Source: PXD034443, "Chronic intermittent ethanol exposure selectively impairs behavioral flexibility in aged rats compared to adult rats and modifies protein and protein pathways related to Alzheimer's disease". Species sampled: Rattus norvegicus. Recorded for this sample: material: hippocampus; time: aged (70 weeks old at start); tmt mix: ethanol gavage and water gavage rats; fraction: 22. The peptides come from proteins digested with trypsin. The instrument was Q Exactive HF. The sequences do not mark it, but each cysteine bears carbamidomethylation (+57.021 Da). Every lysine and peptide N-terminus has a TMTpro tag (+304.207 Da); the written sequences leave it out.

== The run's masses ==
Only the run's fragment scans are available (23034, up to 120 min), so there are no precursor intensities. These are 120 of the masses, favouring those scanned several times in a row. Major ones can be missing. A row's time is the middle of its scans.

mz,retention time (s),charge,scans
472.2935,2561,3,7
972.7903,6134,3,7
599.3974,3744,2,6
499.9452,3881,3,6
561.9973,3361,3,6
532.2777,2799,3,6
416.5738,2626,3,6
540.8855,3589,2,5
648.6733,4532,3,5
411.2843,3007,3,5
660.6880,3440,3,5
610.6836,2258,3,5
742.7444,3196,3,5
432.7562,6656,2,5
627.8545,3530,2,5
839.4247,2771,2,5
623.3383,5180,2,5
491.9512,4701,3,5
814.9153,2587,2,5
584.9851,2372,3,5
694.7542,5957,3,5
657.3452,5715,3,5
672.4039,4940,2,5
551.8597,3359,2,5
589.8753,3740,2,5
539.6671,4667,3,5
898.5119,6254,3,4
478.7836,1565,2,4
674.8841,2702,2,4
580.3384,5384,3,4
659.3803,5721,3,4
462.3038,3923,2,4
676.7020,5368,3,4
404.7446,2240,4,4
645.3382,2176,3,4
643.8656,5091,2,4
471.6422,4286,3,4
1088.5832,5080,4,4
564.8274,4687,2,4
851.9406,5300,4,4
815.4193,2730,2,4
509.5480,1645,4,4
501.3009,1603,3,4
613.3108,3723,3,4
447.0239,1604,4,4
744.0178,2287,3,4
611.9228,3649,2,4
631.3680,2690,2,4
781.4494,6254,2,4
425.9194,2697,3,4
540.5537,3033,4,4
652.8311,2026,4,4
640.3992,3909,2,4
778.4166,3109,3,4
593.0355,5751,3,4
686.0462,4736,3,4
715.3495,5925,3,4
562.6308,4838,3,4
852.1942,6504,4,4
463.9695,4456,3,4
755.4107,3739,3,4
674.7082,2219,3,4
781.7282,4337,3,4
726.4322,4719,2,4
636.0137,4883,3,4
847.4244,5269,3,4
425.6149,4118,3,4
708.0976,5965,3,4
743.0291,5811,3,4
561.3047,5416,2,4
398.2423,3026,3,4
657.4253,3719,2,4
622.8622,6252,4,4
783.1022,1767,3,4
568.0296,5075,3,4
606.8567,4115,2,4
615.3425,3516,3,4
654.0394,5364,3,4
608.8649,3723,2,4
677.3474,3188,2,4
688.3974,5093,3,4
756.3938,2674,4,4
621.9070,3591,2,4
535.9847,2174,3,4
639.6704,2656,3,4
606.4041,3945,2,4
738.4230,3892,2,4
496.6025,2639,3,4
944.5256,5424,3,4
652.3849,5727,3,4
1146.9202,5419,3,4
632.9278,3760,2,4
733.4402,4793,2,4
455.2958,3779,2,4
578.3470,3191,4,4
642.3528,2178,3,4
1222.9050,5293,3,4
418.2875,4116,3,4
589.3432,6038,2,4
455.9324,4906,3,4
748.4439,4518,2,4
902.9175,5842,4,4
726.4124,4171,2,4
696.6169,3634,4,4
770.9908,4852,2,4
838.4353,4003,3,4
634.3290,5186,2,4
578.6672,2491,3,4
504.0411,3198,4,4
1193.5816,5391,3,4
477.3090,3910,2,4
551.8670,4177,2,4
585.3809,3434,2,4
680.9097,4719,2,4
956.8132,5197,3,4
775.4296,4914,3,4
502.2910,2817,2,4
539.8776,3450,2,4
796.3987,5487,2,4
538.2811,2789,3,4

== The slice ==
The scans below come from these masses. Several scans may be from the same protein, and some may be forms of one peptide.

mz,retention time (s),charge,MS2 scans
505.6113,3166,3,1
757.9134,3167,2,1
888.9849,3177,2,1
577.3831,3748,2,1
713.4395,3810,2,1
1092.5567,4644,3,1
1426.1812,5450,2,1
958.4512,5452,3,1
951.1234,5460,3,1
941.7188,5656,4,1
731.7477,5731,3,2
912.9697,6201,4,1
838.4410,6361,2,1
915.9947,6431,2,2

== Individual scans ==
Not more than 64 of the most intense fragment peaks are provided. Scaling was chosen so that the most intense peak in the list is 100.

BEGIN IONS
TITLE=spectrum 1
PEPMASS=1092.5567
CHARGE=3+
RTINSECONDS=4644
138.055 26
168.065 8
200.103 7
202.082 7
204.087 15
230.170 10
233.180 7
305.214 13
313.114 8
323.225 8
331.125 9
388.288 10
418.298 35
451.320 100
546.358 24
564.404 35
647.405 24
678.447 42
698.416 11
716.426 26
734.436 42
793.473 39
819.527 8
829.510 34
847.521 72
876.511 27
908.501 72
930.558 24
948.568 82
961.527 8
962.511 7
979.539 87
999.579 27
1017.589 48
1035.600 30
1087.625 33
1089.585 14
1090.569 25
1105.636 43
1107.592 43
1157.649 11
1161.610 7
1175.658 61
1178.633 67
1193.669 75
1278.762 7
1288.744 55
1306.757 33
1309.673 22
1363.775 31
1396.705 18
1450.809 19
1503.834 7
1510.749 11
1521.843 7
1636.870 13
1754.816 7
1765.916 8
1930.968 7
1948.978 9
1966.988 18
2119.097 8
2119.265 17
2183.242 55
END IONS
Fragment ions:
200.103  internal AQ
202.082  internal NS
305.214  intact tag
313.114  internal ENS-H2O
331.125  internal ENS
418.298  b1
451.320  y1
546.358  b2
564.404  y2
647.405  b3
678.447  y3
716.426  b4-H2O
734.436  b4
793.473  y4
819.527  a5
829.510  b5-H2O
847.521  b5
908.501  y5
930.558  b6-H2O
948.568  b6
961.527  y6-H2O
962.511  y6-NH3
979.539  y6
1017.589  b7-H2O
1035.600  b7
1089.585  y7-H2O
1090.569  y7-NH3
1107.592  y7
1161.610  y8-NH3
1175.658  b9-H2O
1178.633  y8
1193.669  b9
1278.762  a10
1288.744  b10-H2O
1306.757  b10
1309.673  y9
1363.775  b11
1396.705  y10
1450.809  b12
1503.834  b13-H2O
1510.749  y11
1521.843  b13
1636.870  b14
1754.816  y13
1765.916  b15
1948.978  b17-H2O
1966.988  b17
Proposed sequence: IQTSLTSASLGSADENSMAQADDNLK
Conf.: 99%
Alternatives: none close
Protein: Tuberin (Tsc2, P49816)

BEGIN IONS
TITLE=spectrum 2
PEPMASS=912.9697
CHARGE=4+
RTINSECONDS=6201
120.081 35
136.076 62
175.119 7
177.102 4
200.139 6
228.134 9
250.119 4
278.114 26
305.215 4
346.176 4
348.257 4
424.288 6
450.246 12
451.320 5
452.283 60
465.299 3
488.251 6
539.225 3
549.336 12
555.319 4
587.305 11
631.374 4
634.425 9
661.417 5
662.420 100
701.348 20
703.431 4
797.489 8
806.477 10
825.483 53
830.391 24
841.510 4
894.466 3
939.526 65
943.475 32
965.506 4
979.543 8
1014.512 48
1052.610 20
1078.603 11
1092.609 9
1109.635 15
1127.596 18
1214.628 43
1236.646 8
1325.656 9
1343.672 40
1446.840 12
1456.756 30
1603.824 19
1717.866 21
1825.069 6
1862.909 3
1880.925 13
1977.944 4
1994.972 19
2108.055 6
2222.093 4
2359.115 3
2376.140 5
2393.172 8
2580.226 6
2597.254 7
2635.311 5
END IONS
Fragment ions:
120.081  immonium F
136.076  immonium Y
175.119  y1
200.139  internal NL-CO
228.134  internal NL
250.119  internal YN-CO
278.114  internal YN
305.215  intact tag
424.288  a1
450.246  y4
452.283  b1
488.251  internal PLYN
539.225  internal NYNF
549.336  b2
587.305  y5
634.425  a3
662.420  b3
701.348  y6
797.489  a4
825.483  b4
830.391  y7
939.526  b5
943.475  y8
1014.512  y9
1052.610  b6
1092.609  b7-NH3
1109.635  b7
1127.596  y10
1214.628  y11
1325.656  y12-H2O
1343.672  y12
1456.756  y13
1603.824  y14
1717.866  y15
1862.909  y16-H2O
1880.925  y16
1977.944  y17-NH3
1994.972  y17
2108.055  y18
2222.093  y19
2376.140  y21-NH3
2393.172  y21
2580.226  y23-NH3
2597.254  y23
Proposed sequence: FPLYNLGFGNNLNYNFLESLALENHGFAR
Conf.: 99%
Alternatives: none close
Protein: Inter-alpha-trypsin inhibitor heavy chain H3 (Itih3, Q63416)

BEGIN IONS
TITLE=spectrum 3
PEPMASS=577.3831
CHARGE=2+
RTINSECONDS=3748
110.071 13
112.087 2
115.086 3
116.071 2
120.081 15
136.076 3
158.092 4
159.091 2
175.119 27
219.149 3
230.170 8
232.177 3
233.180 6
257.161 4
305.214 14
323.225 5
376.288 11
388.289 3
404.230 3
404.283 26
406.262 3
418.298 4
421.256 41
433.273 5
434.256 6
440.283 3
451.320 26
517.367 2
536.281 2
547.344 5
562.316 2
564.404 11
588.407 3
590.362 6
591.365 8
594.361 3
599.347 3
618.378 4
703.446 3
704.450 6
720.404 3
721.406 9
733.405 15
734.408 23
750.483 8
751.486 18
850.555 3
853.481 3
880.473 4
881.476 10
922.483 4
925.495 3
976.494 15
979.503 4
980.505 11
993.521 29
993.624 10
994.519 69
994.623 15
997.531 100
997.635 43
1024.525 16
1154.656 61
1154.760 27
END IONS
Fragment ions: no assignments
Proposed sequence: unassigned

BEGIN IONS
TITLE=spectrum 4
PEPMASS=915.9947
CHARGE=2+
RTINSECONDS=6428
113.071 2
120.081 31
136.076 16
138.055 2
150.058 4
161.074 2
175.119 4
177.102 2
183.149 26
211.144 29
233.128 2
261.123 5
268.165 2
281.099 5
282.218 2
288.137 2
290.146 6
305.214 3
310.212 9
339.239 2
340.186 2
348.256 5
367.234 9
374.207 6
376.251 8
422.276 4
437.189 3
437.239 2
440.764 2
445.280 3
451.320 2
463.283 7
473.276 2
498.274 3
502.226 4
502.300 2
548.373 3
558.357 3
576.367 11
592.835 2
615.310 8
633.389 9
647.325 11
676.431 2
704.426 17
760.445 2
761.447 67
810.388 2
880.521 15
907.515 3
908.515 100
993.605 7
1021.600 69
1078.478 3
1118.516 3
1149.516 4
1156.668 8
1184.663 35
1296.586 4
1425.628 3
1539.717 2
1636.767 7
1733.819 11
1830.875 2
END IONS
Fragment ions:
120.081  immonium F
136.076  immonium Y
150.058  y1
183.149  internal PL-CO
211.144  internal PL
233.128  internal YP-CO
261.123  internal YP
281.099  y2
288.137  internal VGM
305.214  intact tag
310.212  internal PLV
348.256  a1
367.234  internal PLVG
374.207  internal IYP
376.251  b1
437.189  y4
463.283  b2
473.276  internal YPLV
498.274  internal PLVGM
548.373  a3
558.357  b3-H2O
576.367  b3
633.389  b4
647.325  y6
676.431  a5
704.426  b5
761.447  b6
810.388  y7
880.521  a7
908.515  b7
993.605  a8
1021.600  b8
1156.668  a9
1184.663  b9
Proposed sequence: ASIGAGFIYPLVGMM
Conf.: 99%
Alternatives: none close
Protein: Monofunctional C1-tetrahydrofolate synthase, mitochondrial (Mthfd1l, B2GUZ3)

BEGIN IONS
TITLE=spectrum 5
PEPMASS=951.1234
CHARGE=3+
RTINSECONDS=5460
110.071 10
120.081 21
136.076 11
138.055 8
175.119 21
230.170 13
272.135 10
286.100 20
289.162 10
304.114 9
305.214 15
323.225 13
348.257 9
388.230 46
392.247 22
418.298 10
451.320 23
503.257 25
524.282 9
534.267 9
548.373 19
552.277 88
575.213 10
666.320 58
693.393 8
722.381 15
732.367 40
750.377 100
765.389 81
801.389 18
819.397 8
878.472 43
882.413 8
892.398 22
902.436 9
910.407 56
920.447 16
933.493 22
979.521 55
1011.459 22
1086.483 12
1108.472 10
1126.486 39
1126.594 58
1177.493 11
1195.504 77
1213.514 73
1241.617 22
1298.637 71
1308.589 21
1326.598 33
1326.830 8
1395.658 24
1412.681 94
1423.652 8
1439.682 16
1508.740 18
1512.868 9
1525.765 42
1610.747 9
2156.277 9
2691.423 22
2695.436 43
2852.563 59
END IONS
Fragment ions:
120.081  immonium F
136.076  immonium Y
175.119  y1
272.135  y2-NH3
289.162  y2
304.114  internal TDS
305.214  intact tag
388.230  y3
392.247  b1
503.257  y4
524.282  a2
534.267  b2-H2O
552.277  b2
575.213  internal PTCTD
666.320  y5
722.381  a4
732.367  b4-H2O
750.377  b4
765.389  y6
878.472  y7
882.413  a5
892.398  b5-H2O
910.407  b5
979.521  y8
1011.459  b6
1108.472  b7-H2O
1126.486  b7
1126.594  y9
1195.504  b8-H2O
1213.514  b8
1241.617  y10
1298.637  y11
1308.589  b9-H2O
1326.598  b9
1395.658  y12-NH3
1412.681  y12
1439.682  b10
1508.740  y13-NH3
1525.765  y13
1610.747  b12
Proposed sequence: SCPTCTDSLLNGDFTIVYDVNR
Conf.: 99%
Alternatives: none close
Protein: Inter-alpha-trypsin inhibitor heavy chain H3 (Itih3, Q63416)

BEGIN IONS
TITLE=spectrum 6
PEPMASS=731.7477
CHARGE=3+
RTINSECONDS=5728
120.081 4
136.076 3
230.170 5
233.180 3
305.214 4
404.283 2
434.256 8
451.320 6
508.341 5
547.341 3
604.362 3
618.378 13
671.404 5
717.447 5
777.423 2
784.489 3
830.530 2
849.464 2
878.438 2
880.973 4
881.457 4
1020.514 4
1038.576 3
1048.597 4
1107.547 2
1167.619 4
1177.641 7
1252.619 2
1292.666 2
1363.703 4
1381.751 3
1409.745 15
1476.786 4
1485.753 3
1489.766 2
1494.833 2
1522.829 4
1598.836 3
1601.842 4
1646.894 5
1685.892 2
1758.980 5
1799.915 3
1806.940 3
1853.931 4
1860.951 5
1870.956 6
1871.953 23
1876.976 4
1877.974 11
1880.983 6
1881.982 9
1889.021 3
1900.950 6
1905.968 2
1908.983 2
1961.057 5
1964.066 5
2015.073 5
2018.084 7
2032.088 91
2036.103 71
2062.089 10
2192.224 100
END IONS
Fragment ions:
136.076  immonium Y
305.214  intact tag
434.256  b1
451.320  y1
508.341  y2
547.341  b2
604.362  b3
671.404  y3
717.447  b4
784.489  y4
830.530  b5
1038.576  b7
1167.619  b8
1292.666  y8
1363.703  y9
1381.751  a10
1409.745  b10
1476.786  y10
1494.833  a11
1522.829  b11
1646.894  y12
1685.892  b12
Proposed sequence: EIGLLADEIEIYGK with a sodium ion in place of a proton (+21.982 Da); the site is not settled
Conf.: 90%
Alternatives: none close
Protein: Monofunctional C1-tetrahydrofolate synthase, mitochondrial (Mthfd1l, B2GUZ3)

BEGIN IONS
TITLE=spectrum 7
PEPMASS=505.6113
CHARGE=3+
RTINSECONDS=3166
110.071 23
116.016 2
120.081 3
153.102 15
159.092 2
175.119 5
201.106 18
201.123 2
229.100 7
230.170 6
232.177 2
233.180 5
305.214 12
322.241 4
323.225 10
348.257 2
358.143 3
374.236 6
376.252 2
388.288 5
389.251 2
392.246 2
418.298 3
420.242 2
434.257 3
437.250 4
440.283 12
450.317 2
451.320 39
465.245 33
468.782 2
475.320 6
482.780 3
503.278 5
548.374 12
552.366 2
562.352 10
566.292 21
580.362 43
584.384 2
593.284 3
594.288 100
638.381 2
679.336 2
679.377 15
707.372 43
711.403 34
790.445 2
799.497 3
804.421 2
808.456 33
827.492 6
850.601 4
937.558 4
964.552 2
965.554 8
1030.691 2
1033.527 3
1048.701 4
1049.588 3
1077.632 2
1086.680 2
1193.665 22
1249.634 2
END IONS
Fragment ions:
201.106  internal PM-CO
229.100  internal PM
305.214  intact tag
358.143  internal PME
437.250  a1
451.320  y1
465.245  b1
562.352  y2-H2O
566.292  a2
580.362  y2
594.288  b2
679.377  a3
707.372  b3
711.403  y3
790.445  y4-H2O
804.421  b4
808.456  y4
Proposed sequence: CELPMEK
Conf.: 99%
Alternatives: none close
Protein: TIAM Rac1 associated GEF 2 (Tiam2, D3ZMS5)

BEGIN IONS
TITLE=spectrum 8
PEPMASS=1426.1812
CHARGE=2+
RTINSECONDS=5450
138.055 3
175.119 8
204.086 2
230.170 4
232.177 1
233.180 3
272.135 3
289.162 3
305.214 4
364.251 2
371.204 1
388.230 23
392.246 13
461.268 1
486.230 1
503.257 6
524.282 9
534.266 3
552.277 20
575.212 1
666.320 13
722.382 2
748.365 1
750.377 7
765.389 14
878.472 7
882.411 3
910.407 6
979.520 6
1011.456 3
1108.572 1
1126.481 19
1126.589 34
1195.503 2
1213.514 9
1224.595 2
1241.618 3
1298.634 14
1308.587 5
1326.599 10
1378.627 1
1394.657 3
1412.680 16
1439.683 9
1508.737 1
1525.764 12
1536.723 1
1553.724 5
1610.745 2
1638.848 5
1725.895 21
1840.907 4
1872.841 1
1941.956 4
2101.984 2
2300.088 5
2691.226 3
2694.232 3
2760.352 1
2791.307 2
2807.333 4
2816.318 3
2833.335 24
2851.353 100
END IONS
Same neutral mass as scan 5, in a different charge state and at about the same time. Shared peaks include scan 5's y6, y7, y8, y9, y10, y11, y12 and y13.
Fragment ions:
175.119  y1
272.135  y2-NH3
289.162  y2
305.214  intact tag
364.251  a1
371.204  y3-NH3
388.230  y3
392.246  b1
486.230  y4-NH3
503.257  y4
524.282  a2
534.266  b2-H2O
552.277  b2
575.212  internal PTCTD
666.320  y5
722.382  a4
748.365  y6-NH3
750.377  b4
765.389  y6
878.472  y7
882.411  a5
910.407  b5
979.520  y8
1011.456  b6
1108.572  y9-H2O
1126.481  b7
1126.589  y9
1195.503  b8-H2O
1213.514  b8
1224.595  y10-NH3
1241.618  y10
1298.634  y11
1308.587  b9-H2O
1326.599  b9
1394.657  y12-H2O
1412.680  y12
1439.683  b10
1508.737  y13-NH3
1525.764  y13
1553.724  b11
1610.745  b12
1638.848  y14
1725.895  y15
1840.907  y16
1872.841  b14
1941.956  y17
2101.984  y18
2300.088  y20
2851.353  p
Proposed sequence: SCPTCTDSLLNGDFTIVYDVNR
Conf.: 99%
Alternatives: none close
Protein: Inter-alpha-trypsin inhibitor heavy chain H3 (Itih3, Q63416)

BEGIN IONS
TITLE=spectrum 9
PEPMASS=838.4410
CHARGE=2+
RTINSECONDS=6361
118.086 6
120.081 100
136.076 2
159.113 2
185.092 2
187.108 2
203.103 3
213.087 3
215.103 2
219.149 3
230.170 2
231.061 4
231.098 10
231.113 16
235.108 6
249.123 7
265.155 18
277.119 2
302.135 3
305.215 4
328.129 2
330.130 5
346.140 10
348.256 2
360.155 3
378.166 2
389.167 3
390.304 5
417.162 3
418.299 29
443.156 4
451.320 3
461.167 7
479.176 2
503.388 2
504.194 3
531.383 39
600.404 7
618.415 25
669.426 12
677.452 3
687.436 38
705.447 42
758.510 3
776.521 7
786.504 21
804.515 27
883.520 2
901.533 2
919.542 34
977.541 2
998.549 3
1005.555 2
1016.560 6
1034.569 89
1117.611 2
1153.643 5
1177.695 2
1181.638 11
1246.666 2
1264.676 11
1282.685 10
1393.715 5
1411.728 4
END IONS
Fragment ions:
118.086  y1
120.081  immonium F
159.113  internal SV-CO
187.108  internal SV
203.103  internal TE-CO
213.087  internal TE-H2O
215.103  internal VD
231.061  internal DD
231.098  internal TE
231.113  internal FT-H2O
249.123  internal FT
265.155  y2
277.119  internal EF
302.135  internal SVD
305.215  intact tag
330.130  internal VDD
360.155  internal FTE-H2O
378.166  internal FTE
389.167  internal SSVD
390.304  a1
417.162  internal SVDD
418.299  b1
479.176  internal DDFT
503.388  a2
531.383  b2
600.404  b3-H2O
618.415  b3
677.452  a4
687.436  b4-H2O
705.447  b4
776.521  a5
786.504  b5-H2O
804.515  b5
901.533  b6-H2O
919.542  b6
1016.560  b7-H2O
1034.569  b7
1153.643  a8
1181.638  b8
1264.676  b9-H2O
1282.685  b9
1393.715  b10-H2O
1411.728  b10
Proposed sequence: LISSVDDFTEFV
Conf.: 99%
Alternatives: none close
Protein: Tuberin (Tsc2, P49816)

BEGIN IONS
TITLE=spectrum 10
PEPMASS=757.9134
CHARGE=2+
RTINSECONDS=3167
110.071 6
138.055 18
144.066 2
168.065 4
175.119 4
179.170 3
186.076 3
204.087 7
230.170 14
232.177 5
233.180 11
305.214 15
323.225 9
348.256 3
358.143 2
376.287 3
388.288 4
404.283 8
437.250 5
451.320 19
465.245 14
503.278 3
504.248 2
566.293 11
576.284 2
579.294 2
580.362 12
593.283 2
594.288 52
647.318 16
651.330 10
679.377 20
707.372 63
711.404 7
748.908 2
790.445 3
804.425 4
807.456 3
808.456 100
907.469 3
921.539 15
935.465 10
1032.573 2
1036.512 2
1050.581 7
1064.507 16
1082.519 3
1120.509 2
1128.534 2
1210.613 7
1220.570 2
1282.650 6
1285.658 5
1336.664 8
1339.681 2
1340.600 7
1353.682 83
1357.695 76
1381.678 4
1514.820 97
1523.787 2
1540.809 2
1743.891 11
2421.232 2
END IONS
Same neutral mass as scan 7, in a different charge state and at about the same time. The peaks in common include that scan's b1, b2, b3, b4, y1, y2, y3 and y4.
Fragment ions:
305.214  intact tag
358.143  internal PME
437.250  a1
451.320  y1
465.245  b1
566.293  a2
580.362  y2
594.288  b2
679.377  a3
707.372  b3
711.404  y3
748.908  p-H2O^2
790.445  y4-H2O
804.425  b4
808.456  y4
907.469  a5
921.539  y5
935.465  b5
1032.573  y6-H2O
1036.512  a6
1050.581  y6
1064.507  b6
1514.820  p
Proposed sequence: CELPMEK
Conf.: 99%
Alternatives: none close
Protein: TIAM Rac1 associated GEF 2 (Tiam2, D3ZMS5)

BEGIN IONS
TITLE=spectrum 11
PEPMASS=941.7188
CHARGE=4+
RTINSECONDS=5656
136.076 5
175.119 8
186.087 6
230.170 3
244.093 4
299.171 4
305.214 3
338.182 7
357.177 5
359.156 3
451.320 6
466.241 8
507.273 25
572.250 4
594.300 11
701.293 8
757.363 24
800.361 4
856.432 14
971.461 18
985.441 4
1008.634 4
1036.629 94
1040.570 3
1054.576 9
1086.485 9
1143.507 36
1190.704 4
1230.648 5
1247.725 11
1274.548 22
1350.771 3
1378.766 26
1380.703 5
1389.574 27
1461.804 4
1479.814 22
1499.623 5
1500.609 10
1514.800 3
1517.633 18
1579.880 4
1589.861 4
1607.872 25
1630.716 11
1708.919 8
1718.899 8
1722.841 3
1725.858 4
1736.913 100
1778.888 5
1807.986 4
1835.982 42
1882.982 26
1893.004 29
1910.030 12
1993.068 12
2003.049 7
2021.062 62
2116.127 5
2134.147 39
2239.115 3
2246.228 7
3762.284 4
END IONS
Fragment ions:
136.076  immonium Y
175.119  y1
186.087  internal GQ
244.093  internal QD
299.171  internal GQL
305.214  intact tag
338.182  y2
357.177  internal QEV
359.156  internal TQE
466.241  y3
507.273  b2
572.250  internal PGGMTQ
594.300  y4
757.363  y5
856.432  y6
971.461  y7
1008.634  a4
1036.629  b4
1086.485  y8
1143.507  y9
1190.704  b6
1247.725  b7
1274.548  y10
1350.771  a8
1378.766  b8
1389.574  y11
1461.804  b9-H2O
1479.814  b9
1499.623  y12-H2O
1500.609  y12-NH3
1517.633  y12
1579.880  a10
1589.861  b10-H2O
1607.872  b10
1630.716  y13
1708.919  a11
1718.899  b11-H2O
1736.913  b11
1807.986  a12
1835.982  b12
1893.004  b13
1993.068  a14
2003.049  b14-H2O
2021.062  b14
2116.127  b15-H2O
2134.147  b15
Proposed sequence: SDPKPGGMTQEVGQLLQDMGDDVYQQYR
Conf.: 99%
Alternatives: none close
Protein: E3 ubiquitin-protein ligase HUWE1 (Huwe1, P51593)

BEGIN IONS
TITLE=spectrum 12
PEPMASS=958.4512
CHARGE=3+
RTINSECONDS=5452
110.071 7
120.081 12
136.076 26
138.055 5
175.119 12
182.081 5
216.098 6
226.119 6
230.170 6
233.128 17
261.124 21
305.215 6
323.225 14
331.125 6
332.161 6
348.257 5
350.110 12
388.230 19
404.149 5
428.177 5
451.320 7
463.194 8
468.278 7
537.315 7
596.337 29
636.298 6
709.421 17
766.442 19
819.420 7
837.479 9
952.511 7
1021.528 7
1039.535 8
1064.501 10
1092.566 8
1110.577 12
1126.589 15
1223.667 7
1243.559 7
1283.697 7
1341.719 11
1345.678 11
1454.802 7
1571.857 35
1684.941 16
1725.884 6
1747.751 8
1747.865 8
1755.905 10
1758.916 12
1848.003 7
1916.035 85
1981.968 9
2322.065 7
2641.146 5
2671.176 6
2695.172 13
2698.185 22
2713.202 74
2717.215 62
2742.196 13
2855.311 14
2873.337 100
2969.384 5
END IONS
Fragment ions:
120.081  immonium F
136.076  immonium Y
175.119  y1
305.215  intact tag
388.230  y3
1126.589  y9
1725.884  y15
1747.751  b13
2322.065  y20
2873.337  p
Proposed sequence: SCPTCTDSLLNGDFTIVYDVNR + a sodium ion in place of a proton (+21.982 Da) (site open)
Conf.: 40%
Alternatives: none close
Protein: Inter-alpha-trypsin inhibitor heavy chain H3 (Itih3, Q63416), if the peptide is right

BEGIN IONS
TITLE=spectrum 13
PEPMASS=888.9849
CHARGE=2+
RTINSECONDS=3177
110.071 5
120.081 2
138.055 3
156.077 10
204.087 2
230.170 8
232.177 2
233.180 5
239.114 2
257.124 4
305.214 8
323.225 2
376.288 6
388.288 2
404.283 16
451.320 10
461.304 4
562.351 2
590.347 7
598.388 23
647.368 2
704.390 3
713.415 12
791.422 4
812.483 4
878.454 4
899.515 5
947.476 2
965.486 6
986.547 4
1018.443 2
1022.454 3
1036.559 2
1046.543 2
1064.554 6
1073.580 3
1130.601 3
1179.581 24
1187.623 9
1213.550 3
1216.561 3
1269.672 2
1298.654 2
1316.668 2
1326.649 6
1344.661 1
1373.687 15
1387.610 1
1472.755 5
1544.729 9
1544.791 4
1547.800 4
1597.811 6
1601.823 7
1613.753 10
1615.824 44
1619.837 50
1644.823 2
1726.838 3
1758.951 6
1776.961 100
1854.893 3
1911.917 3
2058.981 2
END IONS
Fragment ions:
120.081  immonium F
305.214  intact tag
376.288  a1
404.283  b1
451.320  y1
461.304  b2
562.351  a3
590.347  b3
598.388  y2
647.368  b4
704.390  b5
713.415  y3
791.422  b6
812.483  y4
878.454  b7
899.515  y5
947.476  b8-H2O
965.486  b8
986.547  y6
1036.559  a9
1046.543  b9-H2O
1064.554  b9
1073.580  y7
1130.601  y8
1179.581  b10
1187.623  y9
1298.654  y10-H2O
1316.668  y10
1326.649  b11
1373.687  y11
1776.961  p
Proposed sequence: VGEGGSSSVDFK
Conf.: 99%
Alternatives: none close
Protein: E3 ubiquitin-protein ligase HUWE1 (Huwe1, P51593)

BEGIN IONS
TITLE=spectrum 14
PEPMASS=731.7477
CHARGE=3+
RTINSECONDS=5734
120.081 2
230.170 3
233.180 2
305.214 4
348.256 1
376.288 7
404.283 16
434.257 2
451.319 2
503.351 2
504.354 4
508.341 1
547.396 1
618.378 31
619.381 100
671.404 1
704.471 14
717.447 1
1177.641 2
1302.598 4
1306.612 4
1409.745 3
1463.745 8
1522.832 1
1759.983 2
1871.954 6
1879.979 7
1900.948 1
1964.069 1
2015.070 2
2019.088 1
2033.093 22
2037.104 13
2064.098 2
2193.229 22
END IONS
Fragment ions:
305.214  intact tag
434.257  b1
451.319  y1
508.341  y2
671.404  y3
717.447  b4
1409.745  b10
1522.832  b11
1759.983  y13
2193.229  p
Proposed sequence: EIGLLADEIEIYGK and a sodium ion in place of a proton (+21.982 Da), position not fixed by the fragments
Conf.: 40%
Alternatives: none close
Protein: Monofunctional C1-tetrahydrofolate synthase, mitochondrial (Mthfd1l, B2GUZ3), if the peptide is right

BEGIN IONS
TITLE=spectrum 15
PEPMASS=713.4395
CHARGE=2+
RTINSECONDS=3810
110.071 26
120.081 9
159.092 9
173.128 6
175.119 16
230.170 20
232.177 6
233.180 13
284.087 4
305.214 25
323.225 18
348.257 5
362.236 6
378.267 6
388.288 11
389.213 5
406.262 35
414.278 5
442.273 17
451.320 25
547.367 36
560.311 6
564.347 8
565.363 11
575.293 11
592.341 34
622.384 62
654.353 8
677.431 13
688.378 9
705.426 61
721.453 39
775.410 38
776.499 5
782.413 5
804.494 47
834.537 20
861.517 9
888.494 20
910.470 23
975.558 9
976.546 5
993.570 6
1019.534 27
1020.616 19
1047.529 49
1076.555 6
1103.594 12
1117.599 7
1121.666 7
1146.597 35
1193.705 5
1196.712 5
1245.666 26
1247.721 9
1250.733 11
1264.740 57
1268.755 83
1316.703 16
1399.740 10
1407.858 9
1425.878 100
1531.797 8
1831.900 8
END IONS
Fragment ions:
159.092  immonium W
305.214  intact tag
378.267  a1
406.262  b1
451.320  y1
564.347  a2
565.363  y2
592.341  b2
622.384  y3
677.431  a3
705.426  b3
721.453  y4
776.499  a4
804.494  b4
834.537  y5
861.517  b5
975.558  b6
1020.616  y6
1425.878  p
Proposed sequence: TWLVGNK
Conf.: 99%
Alternatives: none close
Protein: Tuberin (Tsc2, P49816)

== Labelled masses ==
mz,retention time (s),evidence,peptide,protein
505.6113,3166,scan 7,CELPMEK,Tiam2
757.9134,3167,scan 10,CELPMEK,Tiam2
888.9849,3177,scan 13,VGEGGSSSVDFK,Huwe1
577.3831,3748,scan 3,unknown,-
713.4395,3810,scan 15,TWLVGNK,Tsc2
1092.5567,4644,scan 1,IQTSLTSASLGSADENSMAQADDNLK,Tsc2
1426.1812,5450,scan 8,SCPTCTDSLLNGDFTIVYDVNR,Itih3
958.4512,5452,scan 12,SCPTCTDSLLNGDFTIVYDVNR + a sodium ion in place of a proton (+21.982 Da) (site open) (only a guess),"Itih3, if the peptide is right"
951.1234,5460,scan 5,SCPTCTDSLLNGDFTIVYDVNR,Itih3
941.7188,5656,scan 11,SDPKPGGMTQEVGQLLQDMGDDVYQQYR,Huwe1
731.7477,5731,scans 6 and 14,EIGLLADEIEIYGK with a sodium ion in place of a proton (+21.982 Da); the site is not settled,Mthfd1l
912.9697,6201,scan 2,FPLYNLGFGNNLNYNFLESLALENHGFAR,Itih3
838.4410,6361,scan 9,LISSVDDFTEFV,Tsc2
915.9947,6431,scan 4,ASIGAGFIYPLVGMM,Mthfd1l

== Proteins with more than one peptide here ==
- Scans 1, 9 and 15: 3 peptides of Tuberin (Tsc2, P49816). These scans cover residues 991-1016, 1059-1065 and 1798-1809 of its 1809 residues.
- Scans 2, 5 and 8: 2 peptides of Inter-alpha-trypsin inhibitor heavy chain H3 (Itih3, Q63416). These scans cover residues 235-256 and 420-448 of its 887 residues. Scan 12 may belong here too.
- Scans 4 and 6: 2 peptides of Monofunctional C1-tetrahydrofolate synthase, mitochondrial (Mthfd1l, B2GUZ3). These scans cover residues 379-392 and 935-949 of its 977 residues. Scan 14 may belong here too.
- Scans 11 and 13: 2 peptides of E3 ubiquitin-protein ligase HUWE1 (Huwe1, P51593). These scans cover residues 2041-2068 and 3637-3648 of its 4454 residues.